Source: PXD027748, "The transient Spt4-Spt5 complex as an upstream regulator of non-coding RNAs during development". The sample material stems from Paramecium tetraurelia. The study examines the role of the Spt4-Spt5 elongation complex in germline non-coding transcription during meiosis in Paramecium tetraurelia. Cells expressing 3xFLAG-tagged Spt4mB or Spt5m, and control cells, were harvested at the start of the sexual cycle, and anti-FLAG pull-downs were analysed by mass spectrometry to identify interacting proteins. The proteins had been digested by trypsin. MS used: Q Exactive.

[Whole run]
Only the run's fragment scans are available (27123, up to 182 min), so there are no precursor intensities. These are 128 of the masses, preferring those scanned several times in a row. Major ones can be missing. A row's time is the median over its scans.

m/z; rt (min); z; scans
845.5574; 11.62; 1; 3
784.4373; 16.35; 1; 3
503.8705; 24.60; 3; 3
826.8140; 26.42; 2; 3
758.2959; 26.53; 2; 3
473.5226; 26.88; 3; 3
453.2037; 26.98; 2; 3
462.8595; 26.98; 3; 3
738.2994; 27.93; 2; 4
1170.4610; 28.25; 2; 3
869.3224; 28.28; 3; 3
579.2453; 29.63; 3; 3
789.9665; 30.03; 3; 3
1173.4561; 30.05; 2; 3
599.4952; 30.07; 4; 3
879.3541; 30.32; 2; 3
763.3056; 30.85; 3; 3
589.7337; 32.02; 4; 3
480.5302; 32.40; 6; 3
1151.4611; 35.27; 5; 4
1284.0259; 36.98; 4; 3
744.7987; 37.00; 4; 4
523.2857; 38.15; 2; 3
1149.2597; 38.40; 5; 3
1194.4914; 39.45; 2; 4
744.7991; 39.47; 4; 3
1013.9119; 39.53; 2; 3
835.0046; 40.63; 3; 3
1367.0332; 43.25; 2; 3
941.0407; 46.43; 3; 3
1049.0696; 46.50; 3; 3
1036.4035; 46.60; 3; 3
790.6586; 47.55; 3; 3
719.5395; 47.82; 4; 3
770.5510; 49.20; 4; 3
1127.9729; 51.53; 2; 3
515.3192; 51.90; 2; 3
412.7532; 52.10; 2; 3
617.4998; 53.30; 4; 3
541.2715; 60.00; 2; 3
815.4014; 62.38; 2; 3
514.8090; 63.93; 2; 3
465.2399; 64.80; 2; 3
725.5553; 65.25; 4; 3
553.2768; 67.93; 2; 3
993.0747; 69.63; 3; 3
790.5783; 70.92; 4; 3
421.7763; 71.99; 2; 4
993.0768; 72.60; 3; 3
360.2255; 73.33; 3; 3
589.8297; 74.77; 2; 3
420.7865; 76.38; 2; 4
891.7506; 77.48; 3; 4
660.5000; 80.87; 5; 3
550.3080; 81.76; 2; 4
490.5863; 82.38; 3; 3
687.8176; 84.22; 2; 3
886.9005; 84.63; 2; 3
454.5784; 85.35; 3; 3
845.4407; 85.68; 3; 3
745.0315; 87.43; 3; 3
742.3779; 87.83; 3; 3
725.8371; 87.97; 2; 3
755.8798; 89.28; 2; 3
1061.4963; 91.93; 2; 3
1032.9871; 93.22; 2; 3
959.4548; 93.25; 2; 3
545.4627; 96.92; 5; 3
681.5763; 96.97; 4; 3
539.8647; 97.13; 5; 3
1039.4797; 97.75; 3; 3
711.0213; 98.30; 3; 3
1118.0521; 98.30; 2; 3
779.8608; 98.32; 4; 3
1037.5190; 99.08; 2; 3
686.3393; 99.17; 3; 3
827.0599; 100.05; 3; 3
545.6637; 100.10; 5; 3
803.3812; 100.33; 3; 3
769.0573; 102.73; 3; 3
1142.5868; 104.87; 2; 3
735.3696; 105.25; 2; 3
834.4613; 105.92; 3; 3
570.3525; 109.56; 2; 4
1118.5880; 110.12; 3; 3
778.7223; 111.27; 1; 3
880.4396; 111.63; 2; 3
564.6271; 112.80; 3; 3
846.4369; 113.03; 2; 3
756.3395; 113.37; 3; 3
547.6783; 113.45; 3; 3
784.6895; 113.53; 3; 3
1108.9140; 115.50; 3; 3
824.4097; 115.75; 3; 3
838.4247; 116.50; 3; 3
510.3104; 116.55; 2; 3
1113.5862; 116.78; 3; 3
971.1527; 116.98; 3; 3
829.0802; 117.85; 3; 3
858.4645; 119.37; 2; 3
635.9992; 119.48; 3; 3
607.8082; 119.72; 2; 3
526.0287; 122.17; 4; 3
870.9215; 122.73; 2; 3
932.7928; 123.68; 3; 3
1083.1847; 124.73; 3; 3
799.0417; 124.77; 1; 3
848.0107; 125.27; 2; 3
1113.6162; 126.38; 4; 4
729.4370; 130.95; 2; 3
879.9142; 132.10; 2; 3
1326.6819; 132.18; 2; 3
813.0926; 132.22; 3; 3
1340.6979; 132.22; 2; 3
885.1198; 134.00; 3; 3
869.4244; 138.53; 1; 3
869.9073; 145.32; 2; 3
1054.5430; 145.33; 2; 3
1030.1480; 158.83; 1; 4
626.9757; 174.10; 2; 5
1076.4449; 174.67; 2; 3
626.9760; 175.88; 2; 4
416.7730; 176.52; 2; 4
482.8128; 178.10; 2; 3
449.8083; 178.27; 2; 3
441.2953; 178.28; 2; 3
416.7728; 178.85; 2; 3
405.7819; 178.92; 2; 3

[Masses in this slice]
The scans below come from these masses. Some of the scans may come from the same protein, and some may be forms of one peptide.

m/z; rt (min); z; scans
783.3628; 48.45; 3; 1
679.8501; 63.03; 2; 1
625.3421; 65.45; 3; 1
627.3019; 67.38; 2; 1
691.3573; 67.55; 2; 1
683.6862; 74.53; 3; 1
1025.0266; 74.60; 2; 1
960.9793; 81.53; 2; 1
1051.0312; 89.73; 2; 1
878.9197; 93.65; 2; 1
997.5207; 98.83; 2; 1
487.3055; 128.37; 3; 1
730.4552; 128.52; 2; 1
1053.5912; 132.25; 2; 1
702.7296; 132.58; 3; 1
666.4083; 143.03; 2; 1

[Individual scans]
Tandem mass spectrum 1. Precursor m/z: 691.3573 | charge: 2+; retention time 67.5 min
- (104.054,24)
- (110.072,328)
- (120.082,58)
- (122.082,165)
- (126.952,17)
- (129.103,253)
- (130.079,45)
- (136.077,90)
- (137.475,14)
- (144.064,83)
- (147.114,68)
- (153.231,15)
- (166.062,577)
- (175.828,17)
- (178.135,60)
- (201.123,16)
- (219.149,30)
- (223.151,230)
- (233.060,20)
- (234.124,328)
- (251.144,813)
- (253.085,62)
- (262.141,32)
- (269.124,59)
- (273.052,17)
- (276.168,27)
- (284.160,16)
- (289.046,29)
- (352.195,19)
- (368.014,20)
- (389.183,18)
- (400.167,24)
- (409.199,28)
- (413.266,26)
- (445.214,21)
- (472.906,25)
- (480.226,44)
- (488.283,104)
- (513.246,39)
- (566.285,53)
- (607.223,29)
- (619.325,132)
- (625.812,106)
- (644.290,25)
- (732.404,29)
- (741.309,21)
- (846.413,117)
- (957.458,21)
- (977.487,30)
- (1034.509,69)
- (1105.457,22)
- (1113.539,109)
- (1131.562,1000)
Fragment annotation: 104.054 immonium M | 110.072 immonium H | 129.103 y1-H2O | 147.114 y1 | 223.151 a2 | 269.124 internal-PGN | 400.167 internal-PGNM | 488.283 y5 | 513.246 internal-PGNML | 566.285 y11 2+ | 619.325 y6 | 644.290 internal-PGNMLM | 732.404 y7 | 846.413 y8-NH3 | 977.487 y9 | 1034.509 y10 | 1131.562 y11
Rank 1: IHPGNMLMGNGLK - 0.99

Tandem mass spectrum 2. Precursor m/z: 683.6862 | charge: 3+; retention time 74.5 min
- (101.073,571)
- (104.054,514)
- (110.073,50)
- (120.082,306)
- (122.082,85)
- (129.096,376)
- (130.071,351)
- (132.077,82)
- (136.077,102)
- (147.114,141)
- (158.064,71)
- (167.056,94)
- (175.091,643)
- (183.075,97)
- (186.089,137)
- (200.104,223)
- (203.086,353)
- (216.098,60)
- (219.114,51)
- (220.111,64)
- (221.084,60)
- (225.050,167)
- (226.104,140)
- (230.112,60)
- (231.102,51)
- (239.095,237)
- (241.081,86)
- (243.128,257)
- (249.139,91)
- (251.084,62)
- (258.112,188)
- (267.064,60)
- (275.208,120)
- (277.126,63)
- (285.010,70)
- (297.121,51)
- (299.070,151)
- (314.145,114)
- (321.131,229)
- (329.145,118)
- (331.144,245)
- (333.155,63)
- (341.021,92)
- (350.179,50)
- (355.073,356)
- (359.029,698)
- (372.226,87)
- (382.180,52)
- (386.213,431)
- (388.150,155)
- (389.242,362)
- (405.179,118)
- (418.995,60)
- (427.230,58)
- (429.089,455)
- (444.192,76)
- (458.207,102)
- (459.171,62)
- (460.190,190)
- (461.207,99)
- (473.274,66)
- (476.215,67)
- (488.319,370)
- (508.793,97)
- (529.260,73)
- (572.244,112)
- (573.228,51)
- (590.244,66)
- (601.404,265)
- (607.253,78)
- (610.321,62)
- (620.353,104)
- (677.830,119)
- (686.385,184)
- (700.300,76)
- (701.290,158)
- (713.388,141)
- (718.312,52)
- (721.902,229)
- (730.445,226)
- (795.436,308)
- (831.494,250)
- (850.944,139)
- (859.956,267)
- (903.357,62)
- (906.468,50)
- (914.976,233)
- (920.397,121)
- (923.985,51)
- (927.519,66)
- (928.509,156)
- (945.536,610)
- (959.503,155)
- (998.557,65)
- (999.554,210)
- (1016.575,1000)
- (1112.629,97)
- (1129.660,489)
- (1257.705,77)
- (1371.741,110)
Fragment annotation: 104.054 immonium M | 120.082 immonium F | 147.114 y1 | 175.091 a2 | 186.089 internal-AN | 200.104 internal-AQ | 203.086 b2 | 216.098 internal-NT | 219.114 internal-FA | 275.208 y2 | 314.145 internal-ANQ | 329.145 internal-AQE | 331.144 b3 | 333.155 internal-FAN | 372.226 y3-NH3 | 405.179 internal-QEF | 427.230 internal-ANQL | 460.190 b4 | 473.274 y8 2+ | 476.215 internal-AQEF | 488.319 y4 | 508.793 y9 2+ | 601.404 y5 | 607.253 b5 | 620.353 y11-H2O 2+ | 686.385 y12 2+ | 713.388 y13-NH3 2+ | 721.902 y13 2+ | 730.445 y6 | 795.436 y14 2+ | 831.494 y7 | 850.944 y15-H2O 2+ | 859.956 y15 2+ | 903.357 b8-NH3 | 914.976 y16-H2O 2+ | 920.397 b8 | 923.985 y16 2+ | 927.519 y8-H2O | 928.509 y8-NH3 | 945.536 y8 | 959.503 y17 2+ | 998.557 y9-H2O | 999.554 y9-NH3 | 1016.575 y9 | 1112.629 y10-NH3 | 1129.660 y10 | 1257.705 y11 | 1371.741 y12
Rank 1: MAQEFANQLANTEIVNKK - 0.99

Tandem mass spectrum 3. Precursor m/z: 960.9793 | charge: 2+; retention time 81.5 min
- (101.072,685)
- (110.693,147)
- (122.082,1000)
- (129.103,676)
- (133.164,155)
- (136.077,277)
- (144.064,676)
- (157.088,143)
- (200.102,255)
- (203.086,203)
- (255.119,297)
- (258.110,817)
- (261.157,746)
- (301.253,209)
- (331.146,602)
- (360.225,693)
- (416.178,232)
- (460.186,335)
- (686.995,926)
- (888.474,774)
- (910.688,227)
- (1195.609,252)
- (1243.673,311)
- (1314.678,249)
Compared with scan 2, this peptide measures about 128.09 Da lighter. The peaks in common include scan 2's b2, b3 and b4. Moved by the same mass: scan 2's y4 to 360.225 (y3 here), y9 to 888.474 (y8 here), y12 to 1243.673 (y11 here).
Fragment annotation: 101.072 immonium Q | 129.103 y1-H2O | 203.086 b2 | 261.157 y2 | 331.146 b3 | 360.225 y3 | 416.178 internal-ANTE | 460.186 b4 | 888.474 y8 | 1243.673 y11 | 1314.678 y12
Rank 1: MAQEFANQLANTEIVNK - 0.99

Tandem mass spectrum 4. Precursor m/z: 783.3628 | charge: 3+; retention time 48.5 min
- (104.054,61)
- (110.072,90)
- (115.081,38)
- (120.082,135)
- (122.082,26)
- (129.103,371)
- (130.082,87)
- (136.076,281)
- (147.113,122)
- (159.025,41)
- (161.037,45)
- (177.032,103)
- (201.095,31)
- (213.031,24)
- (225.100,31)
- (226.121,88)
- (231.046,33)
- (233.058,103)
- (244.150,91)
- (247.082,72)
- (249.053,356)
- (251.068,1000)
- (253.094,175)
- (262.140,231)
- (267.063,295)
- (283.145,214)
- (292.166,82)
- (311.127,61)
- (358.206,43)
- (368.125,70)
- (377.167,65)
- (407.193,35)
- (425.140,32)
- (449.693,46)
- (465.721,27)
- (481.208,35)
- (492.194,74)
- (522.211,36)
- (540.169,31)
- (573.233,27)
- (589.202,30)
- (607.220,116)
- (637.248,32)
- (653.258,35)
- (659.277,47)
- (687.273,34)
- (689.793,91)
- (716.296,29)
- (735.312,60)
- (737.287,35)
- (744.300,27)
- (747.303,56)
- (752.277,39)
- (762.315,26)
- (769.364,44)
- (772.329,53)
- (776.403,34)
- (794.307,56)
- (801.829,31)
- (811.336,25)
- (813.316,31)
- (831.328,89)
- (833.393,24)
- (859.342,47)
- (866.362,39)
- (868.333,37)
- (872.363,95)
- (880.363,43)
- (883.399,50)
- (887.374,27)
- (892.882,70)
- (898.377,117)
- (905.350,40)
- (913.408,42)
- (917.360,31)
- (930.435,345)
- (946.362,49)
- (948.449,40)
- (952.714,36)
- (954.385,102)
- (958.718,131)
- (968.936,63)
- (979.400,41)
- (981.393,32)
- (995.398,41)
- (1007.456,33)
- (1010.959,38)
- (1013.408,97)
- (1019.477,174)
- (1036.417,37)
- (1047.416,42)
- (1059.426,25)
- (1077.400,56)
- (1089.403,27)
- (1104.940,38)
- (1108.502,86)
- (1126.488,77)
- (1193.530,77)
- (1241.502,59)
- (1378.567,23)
Fragment annotation: 120.082 immonium F | 129.103 y1-H2O | 136.076 immonium Y | 147.113 y1 | 283.145 a2 | 358.206 y3 | 465.721 y9 2+ | 833.393 y8 | 880.363 b17-NH3 2+ | 913.408 y9-NH3 | 930.435 y9 | 968.936 y19 2+ | 1010.959 y20-NH3 2+ | 1019.477 y20 2+ | 1193.530 b11
Rank 1: FYTGGNARPDNPQPGTCVDNPK - 0.90

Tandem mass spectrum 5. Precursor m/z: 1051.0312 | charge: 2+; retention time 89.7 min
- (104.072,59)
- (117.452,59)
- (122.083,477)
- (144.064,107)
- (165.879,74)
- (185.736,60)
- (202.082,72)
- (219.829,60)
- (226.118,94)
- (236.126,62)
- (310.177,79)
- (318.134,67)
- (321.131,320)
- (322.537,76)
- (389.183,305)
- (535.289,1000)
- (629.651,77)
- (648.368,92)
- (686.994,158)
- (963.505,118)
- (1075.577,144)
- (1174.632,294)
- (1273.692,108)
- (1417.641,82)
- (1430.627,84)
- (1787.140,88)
Fragment annotation: 226.118 internal-PQ | 310.177 y2 | 389.183 internal-PQY | 535.289 y4 | 648.368 y5 | 1075.577 y9 | 1174.632 y10 | 1273.692 y11
Rank 1: DGVGDGQQAVVLANELPQYK - 0.90

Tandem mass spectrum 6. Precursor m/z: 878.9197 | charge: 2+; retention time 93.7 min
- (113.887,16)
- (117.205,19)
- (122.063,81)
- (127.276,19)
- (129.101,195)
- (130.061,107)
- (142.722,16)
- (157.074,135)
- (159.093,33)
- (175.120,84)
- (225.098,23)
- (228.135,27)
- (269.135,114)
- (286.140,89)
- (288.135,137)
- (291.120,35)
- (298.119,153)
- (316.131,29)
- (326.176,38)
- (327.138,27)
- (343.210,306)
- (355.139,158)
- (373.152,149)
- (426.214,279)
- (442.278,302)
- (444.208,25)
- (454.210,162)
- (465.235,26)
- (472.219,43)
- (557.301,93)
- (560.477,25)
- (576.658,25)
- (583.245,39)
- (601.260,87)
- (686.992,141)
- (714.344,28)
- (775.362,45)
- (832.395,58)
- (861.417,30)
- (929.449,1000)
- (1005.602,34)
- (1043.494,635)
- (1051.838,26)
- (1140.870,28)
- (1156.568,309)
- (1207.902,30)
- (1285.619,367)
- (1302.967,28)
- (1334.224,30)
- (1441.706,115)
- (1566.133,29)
Fragment annotation: 159.093 immonium W | 175.120 y1 | 228.135 internal-IN | 286.140 internal-GVE | 288.135 a2 | 298.119 b2-H2O | 316.131 b2 | 343.210 y3 | 355.139 b3-H2O | 373.152 b3 | 442.278 y4 | 454.210 b4-H2O | 465.235 y9 2+ | 472.219 b4 | 557.301 y5 | 583.245 b5-H2O | 601.260 b5 | 714.344 b6 | 832.395 y8 | 929.449 y9 | 1043.494 y10 | 1156.568 y11 | 1285.619 y12 | 1441.706 y14
Rank 1: EWGVEINPGSMDVPAR - 0.99

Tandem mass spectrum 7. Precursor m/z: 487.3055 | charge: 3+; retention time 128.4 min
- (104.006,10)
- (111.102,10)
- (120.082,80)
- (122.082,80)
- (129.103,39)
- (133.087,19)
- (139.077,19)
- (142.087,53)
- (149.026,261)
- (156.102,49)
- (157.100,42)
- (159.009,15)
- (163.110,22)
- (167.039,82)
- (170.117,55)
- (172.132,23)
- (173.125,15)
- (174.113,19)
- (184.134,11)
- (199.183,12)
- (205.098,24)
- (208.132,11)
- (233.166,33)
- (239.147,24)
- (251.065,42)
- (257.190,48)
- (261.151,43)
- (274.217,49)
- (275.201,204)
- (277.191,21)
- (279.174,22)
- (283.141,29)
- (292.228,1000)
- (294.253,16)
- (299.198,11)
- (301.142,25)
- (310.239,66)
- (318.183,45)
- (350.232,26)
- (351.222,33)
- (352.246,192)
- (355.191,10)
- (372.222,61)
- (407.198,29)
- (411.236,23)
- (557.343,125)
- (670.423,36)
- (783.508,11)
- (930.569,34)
Fragment annotation: 120.082 immonium F | 129.103 a2 | 157.100 b2 | 279.174 y5 2+ | 557.343 y5 | 670.423 y6 | 783.508 y7 | 930.569 y8
Rank 1: VGFLLFLLPGQKK - 0.90

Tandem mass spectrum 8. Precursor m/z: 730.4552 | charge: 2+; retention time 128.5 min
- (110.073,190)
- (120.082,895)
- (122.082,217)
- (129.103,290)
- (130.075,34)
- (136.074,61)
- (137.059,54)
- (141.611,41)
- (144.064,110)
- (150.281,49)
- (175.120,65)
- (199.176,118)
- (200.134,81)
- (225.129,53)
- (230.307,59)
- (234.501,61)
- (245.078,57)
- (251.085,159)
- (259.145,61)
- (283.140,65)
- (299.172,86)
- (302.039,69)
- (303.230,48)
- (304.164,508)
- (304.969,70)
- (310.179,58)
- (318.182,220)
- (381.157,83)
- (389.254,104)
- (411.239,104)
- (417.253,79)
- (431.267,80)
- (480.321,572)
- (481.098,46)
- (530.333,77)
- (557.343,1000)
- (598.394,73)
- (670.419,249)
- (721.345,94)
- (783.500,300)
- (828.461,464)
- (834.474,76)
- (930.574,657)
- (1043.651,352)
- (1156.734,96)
Same neutral mass as scan 7, at another charge and at about the same time. Recurring here: that scan's y5, y6, y7 and y8.
Fragment annotation: 120.082 immonium F | 129.103 a2 | 283.140 internal-PGQ | 304.164 b3 | 318.182 internal-GFL | 389.254 a4 | 417.253 b4 | 530.333 b5 | 557.343 y5 | 670.419 y6 | 783.500 y7 | 930.574 y8 | 1043.651 y9 | 1156.734 y10
Rank 1: VGFLLFLLPGQKK - 0.99

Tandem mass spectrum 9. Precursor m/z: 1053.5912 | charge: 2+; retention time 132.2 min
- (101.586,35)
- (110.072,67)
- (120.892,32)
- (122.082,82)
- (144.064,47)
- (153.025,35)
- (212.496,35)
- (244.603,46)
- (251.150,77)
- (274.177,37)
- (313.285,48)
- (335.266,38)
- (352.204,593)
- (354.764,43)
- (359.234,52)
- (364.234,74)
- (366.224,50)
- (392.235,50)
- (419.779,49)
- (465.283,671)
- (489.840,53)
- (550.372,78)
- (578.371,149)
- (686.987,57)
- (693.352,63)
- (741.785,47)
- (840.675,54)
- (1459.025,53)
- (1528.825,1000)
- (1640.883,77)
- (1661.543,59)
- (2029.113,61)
Fragment annotation: 110.072 immonium H | 251.150 internal-IH | 352.204 b3 | 359.234 y3 | 364.234 internal-IHL | 465.283 b4 | 550.372 a5 | 578.371 b5 | 1528.825 y14
Rank 1: TIHLIPQLCQLTGLTDAIR - 0.60 / something unlisted - 0.40

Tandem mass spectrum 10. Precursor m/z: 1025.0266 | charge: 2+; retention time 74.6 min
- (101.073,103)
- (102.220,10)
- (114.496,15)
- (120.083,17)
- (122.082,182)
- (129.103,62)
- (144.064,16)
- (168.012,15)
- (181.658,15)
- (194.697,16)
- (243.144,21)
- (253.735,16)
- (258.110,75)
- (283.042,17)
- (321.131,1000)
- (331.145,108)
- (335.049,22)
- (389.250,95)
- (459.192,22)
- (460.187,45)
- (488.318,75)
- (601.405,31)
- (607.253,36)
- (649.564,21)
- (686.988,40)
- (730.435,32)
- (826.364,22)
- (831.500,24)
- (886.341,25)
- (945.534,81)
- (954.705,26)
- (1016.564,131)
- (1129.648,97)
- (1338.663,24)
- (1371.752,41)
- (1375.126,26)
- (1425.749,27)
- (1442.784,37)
Same neutral mass as scan 2, in a different charge state and at about the same time. Recurring here: that scan's y4, y5, y6, y7, y8, y9, y10 and y12.
Fragment annotation: 120.083 immonium F | 129.103 y1-H2O | 331.145 b3 | 389.250 y3 | 460.187 b4 | 488.318 y4 | 601.405 y5 | 607.253 b5 | 730.435 y6 | 831.500 y7 | 945.534 y8 | 1016.564 y9 | 1129.648 y10 | 1371.752 y12 | 1425.749 y13-NH3 | 1442.784 y13
Rank 1: MAQEFANQLANTEIVNKK - 0.99

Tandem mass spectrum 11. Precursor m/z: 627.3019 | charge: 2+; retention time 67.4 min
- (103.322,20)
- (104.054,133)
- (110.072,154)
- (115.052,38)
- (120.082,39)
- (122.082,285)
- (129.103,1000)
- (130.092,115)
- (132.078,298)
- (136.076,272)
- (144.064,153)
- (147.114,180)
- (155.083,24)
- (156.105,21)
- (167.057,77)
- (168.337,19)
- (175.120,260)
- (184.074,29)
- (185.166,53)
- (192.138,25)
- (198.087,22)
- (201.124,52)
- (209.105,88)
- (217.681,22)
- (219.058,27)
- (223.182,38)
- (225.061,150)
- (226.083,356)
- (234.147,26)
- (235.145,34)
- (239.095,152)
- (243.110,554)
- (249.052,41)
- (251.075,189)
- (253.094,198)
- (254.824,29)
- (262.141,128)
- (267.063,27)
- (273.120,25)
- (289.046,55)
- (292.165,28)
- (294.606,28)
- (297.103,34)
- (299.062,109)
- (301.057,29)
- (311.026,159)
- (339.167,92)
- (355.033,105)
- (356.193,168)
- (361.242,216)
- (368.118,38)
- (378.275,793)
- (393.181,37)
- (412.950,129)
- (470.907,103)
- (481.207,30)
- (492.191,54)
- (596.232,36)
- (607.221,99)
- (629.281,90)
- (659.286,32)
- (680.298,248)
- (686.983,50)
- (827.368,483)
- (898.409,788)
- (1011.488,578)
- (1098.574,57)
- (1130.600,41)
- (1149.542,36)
Fragment annotation: 120.082 immonium F | 175.120 y1 | 226.083 b2-NH3 | 243.110 b2 | 273.120 y2-NH3 | 339.167 b3-NH3 | 356.193 b3 | 659.286 b6-H2O | 680.298 y6 | 827.368 y7 | 898.409 y8 | 1011.488 y9
Rank 1: NQLAFCSTVDR - 0.99

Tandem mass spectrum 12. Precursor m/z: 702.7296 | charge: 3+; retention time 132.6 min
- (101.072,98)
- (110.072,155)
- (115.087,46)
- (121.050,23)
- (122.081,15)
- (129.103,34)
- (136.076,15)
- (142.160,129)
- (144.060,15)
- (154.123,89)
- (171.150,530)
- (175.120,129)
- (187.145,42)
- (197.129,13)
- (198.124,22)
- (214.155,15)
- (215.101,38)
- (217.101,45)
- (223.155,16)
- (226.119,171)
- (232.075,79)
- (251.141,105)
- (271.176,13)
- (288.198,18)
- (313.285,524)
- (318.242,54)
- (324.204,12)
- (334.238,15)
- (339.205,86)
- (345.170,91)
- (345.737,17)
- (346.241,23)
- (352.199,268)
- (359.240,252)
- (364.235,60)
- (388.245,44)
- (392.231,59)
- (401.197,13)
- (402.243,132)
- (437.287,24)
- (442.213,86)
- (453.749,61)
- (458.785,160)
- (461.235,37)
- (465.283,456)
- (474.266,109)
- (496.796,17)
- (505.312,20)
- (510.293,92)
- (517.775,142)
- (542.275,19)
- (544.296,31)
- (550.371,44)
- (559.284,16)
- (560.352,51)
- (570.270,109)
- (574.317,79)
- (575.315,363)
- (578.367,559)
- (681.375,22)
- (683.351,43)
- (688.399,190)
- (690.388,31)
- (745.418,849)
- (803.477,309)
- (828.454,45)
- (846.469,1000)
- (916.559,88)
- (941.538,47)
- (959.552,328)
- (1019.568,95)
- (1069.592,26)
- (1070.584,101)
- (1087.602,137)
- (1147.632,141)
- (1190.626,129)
Fragment annotation: 101.072 immonium Q | 110.072 immonium H | 175.120 y1 | 187.145 a2 | 197.129 b2-H2O | 198.124 internal-PQ-CO | 217.101 internal-LC | 226.119 internal-PQ | 232.075 internal-CQ | 271.176 y2-NH3 | 288.198 y2 | 324.204 a3 | 339.205 internal-IPQ | 352.199 b3 | 359.240 y3 | 364.235 internal-IHL | 402.243 b7 2+ | 437.287 a4 | 442.213 internal-PQLC | 458.785 b8 2+ | 465.283 b4 | 474.266 y4 | 510.293 b9 2+ | 550.371 a5 | 560.352 b5-H2O | 570.270 internal-PQLCQ | 574.317 b10 2+ | 575.315 y5 | 578.367 b5 | 681.375 b12 2+ | 683.351 internal-PQLCQL | 688.399 y6 | 745.418 y7 | 803.477 b7 | 828.454 y8-H2O | 846.469 y8 | 916.559 b8 | 941.538 y9-H2O | 959.552 y9 | 1019.568 b9 | 1069.592 y10-H2O | 1070.584 y10-NH3 | 1087.602 y10 | 1147.632 b10 | 1190.626 y11
Rank 1: TIHLIPQLCQLTGLTDAIR - 0.99

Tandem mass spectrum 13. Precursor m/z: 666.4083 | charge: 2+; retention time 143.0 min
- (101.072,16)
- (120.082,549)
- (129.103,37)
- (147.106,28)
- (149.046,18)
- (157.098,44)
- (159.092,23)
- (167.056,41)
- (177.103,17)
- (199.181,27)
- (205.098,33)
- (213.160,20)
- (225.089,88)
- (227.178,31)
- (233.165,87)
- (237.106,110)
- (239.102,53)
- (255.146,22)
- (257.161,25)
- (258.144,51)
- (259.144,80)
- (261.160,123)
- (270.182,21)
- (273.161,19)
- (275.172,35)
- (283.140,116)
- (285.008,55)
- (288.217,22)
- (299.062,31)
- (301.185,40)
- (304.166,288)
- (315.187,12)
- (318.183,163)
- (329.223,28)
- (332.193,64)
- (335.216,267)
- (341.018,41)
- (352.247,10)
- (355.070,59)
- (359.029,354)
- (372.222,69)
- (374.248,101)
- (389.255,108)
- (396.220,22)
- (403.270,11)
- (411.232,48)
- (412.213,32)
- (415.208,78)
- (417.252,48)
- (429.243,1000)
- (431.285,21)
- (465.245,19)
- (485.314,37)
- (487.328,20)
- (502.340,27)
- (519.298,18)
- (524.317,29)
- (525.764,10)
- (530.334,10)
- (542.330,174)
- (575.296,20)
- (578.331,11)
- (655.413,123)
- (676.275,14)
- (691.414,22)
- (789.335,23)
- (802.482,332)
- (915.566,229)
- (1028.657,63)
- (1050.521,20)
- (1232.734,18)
Relative to scan 7, this peptide measures about 128.09 Da lighter. The peaks in common include that scan's b2. Moved by the same mass: scan 7's y5 to 429.243 (y4 here), y6 to 542.330 (y5 here), y7 to 655.413 (y6 here), y8 to 802.482 (y7 here).
Fragment annotation: 101.072 immonium Q | 120.082 immonium F | 129.103 a2 | 157.098 b2 | 177.103 internal-GF-CO | 205.098 internal-GF | 233.165 internal-FL-CO | 257.161 y2-H2O | 258.144 y2-NH3 | 261.160 internal-FL | 275.172 y2 | 283.140 internal-PGQ | 304.166 b3 | 318.183 internal-GFL | 332.193 y3 | 389.255 a4 | 411.232 y4-H2O | 417.252 b4 | 429.243 y4 | 487.328 internal-LLFL | 502.340 a5 | 530.334 b5 | 542.330 y5 | 655.413 y6 | 802.482 y7 | 915.566 y8 | 1028.657 y9 | 1232.734 y11
Rank 1: VGFLLFLLPGQK - 0.99

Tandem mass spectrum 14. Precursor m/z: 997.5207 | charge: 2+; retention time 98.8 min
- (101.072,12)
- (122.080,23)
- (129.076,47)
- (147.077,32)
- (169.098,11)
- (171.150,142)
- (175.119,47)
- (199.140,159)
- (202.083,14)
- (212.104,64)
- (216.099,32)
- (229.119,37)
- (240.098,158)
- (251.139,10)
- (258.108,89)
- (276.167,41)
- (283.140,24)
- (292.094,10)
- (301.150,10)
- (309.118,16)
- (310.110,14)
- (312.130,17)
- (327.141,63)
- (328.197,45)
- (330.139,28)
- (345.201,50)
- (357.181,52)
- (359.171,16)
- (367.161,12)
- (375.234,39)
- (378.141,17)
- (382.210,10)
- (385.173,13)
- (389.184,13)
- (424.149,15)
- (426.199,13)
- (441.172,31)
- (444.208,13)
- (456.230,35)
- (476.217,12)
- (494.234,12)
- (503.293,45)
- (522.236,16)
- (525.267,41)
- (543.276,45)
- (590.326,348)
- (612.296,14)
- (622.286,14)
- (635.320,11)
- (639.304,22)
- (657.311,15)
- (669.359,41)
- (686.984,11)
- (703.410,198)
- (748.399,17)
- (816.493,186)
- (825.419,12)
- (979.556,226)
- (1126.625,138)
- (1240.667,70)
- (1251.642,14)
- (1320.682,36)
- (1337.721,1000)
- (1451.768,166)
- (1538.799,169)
Fragment annotation: 101.072 immonium Q | 171.150 a2 | 175.119 y1 | 202.083 internal-SN | 212.104 internal-NP | 216.099 internal-QS | 229.119 internal-VE | 240.098 internal-EQ-H2O | 258.108 internal-EQ | 276.167 y2 | 312.130 internal-QSN-H2O | 330.139 internal-QSN | 359.171 internal-PNF | 375.234 y3 | 444.208 internal-VEQS | 503.293 y4 | 522.236 internal-PNFY | 525.267 b5-H2O | 543.276 b5 | 590.326 y5 | 635.320 internal-PNFYL | 639.304 b6-H2O | 669.359 y11 2+ | 703.410 y6 | 748.399 internal-PNFYLI | 816.493 y7 | 825.419 y14-NH3 2+ | 979.556 y8 | 1126.625 y9 | 1240.667 y10 | 1320.682 y11-NH3 | 1337.721 y11 | 1451.768 y12 | 1538.799 y13
Rank 1: VVEQSNPNFYLISQVTR - 0.99

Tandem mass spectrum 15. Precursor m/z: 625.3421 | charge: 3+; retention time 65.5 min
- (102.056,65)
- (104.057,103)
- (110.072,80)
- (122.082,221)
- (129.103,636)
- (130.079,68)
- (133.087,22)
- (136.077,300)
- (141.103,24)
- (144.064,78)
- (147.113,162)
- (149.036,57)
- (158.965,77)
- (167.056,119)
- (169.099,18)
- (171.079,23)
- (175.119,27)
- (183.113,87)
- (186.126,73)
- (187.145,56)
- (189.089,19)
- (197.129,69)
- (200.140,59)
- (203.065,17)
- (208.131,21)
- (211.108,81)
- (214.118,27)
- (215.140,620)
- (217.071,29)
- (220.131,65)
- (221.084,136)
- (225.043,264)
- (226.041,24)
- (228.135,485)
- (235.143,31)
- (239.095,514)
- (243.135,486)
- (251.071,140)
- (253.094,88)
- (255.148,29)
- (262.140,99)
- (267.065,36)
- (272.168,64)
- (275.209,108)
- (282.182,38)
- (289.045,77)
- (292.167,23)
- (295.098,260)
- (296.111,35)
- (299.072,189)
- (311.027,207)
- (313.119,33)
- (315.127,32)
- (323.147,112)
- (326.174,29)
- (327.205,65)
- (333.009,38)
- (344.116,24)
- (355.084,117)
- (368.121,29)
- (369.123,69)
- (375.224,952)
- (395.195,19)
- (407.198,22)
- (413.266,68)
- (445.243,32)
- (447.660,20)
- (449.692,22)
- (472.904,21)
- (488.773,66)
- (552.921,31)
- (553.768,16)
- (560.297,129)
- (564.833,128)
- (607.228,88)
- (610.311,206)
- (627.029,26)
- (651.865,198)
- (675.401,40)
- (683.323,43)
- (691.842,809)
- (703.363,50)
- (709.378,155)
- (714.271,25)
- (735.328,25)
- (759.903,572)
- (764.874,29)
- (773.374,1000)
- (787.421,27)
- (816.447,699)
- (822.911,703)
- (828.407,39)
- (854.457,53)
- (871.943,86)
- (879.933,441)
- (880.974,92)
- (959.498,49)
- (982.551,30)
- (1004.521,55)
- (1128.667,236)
Fragment annotation: 102.056 immonium E | 129.103 y1-H2O | 147.113 y1 | 215.140 a2 | 243.135 b2 | 275.209 y2 | 564.833 y10 2+ | 651.865 y12 2+ | 675.401 y6 | 709.378 y13 2+ | 759.903 y14 2+ | 816.447 y15 2+ | 880.974 y16 2+ | 1128.667 y10
Rank 1: LEITDSSPEKVSEALKK - 0.99

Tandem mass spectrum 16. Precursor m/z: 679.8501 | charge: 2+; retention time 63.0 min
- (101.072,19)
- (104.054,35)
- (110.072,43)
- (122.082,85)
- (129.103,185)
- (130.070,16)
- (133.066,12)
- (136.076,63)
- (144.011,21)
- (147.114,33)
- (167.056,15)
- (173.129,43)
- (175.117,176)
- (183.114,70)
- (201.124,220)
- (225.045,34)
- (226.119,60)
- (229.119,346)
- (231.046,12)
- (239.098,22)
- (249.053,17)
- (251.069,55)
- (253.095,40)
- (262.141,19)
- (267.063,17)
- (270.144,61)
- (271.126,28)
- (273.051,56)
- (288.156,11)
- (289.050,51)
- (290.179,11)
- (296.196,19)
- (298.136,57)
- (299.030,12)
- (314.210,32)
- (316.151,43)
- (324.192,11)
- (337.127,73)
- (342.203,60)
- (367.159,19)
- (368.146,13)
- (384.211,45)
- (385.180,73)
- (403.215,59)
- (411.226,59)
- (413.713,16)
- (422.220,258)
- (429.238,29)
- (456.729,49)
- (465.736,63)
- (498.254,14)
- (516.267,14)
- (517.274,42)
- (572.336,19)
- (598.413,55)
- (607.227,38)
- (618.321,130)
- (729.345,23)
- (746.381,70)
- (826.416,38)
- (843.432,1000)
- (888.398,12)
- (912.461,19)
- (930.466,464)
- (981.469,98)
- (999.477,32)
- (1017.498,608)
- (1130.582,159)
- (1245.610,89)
Fragment annotation: 101.072 immonium Q | 175.117 y1 | 201.124 a2 | 226.119 internal-PQ | 229.119 b2 | 270.144 internal-LSS-H2O | 288.156 internal-LSS | 314.210 a3 | 316.151 internal-DLS | 324.192 b3-H2O | 342.203 b3 | 411.226 b4-H2O | 422.220 y7 2+ | 429.238 b4 | 456.729 y8-H2O 2+ | 465.736 y8 2+ | 498.254 b5-H2O | 516.267 b5 | 517.274 y4 | 618.321 y5 | 746.381 y6 | 843.432 y7 | 912.461 y8-H2O | 930.466 y8 | 1017.498 y9 | 1130.582 y10 | 1245.610 y11
Rank 1: LDLSSPQTNLDR - 0.99

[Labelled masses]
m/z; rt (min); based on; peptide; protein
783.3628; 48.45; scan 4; FYTGGNARPDNPQPGTCVDNPK; PTIWI09
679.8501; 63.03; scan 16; LDLSSPQTNLDR; PTIWI09
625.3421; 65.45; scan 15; LEITDSSPEKVSEALKK; PTIWI09
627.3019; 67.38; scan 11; NQLAFCSTVDR; PTIWI09
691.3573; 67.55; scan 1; IHPGNMLMGNGLK; PTIWI09
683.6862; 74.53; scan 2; MAQEFANQLANTEIVNKK; PTIWI09
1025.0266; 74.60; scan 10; MAQEFANQLANTEIVNKK; PTIWI09
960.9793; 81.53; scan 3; MAQEFANQLANTEIVNK; PTIWI09
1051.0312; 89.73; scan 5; DGVGDGQQAVVLANELPQYK; PTIWI09
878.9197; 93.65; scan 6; EWGVEINPGSMDVPAR; PTIWI09
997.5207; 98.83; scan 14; VVEQSNPNFYLISQVTR; PTIWI09
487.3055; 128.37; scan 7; VGFLLFLLPGQKK; PTIWI09
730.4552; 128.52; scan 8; VGFLLFLLPGQKK; PTIWI09
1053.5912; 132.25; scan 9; TIHLIPQLCQLTGLTDAIR (uncertain); PTIWI09, if the peptide is right
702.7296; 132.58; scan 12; TIHLIPQLCQLTGLTDAIR; PTIWI09
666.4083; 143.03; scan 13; VGFLLFLLPGQK; PTIWI09

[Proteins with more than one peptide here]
- Scans 1, 2, 3, 4, 5, 6, 7, 8, 10, 11, 12, 13, 14, 15 and 16: 13 peptides of Chromosome undetermined scaffold_66, whole genome shotgun sequence (PTIWI09, Q3SE53). These scans cover residues 27-43, 267-285, 308-325, 335-350, 352-376, 458-470, 551-561, 607-626 and 652-690 of its 774 residues. Scan 9 may belong here too.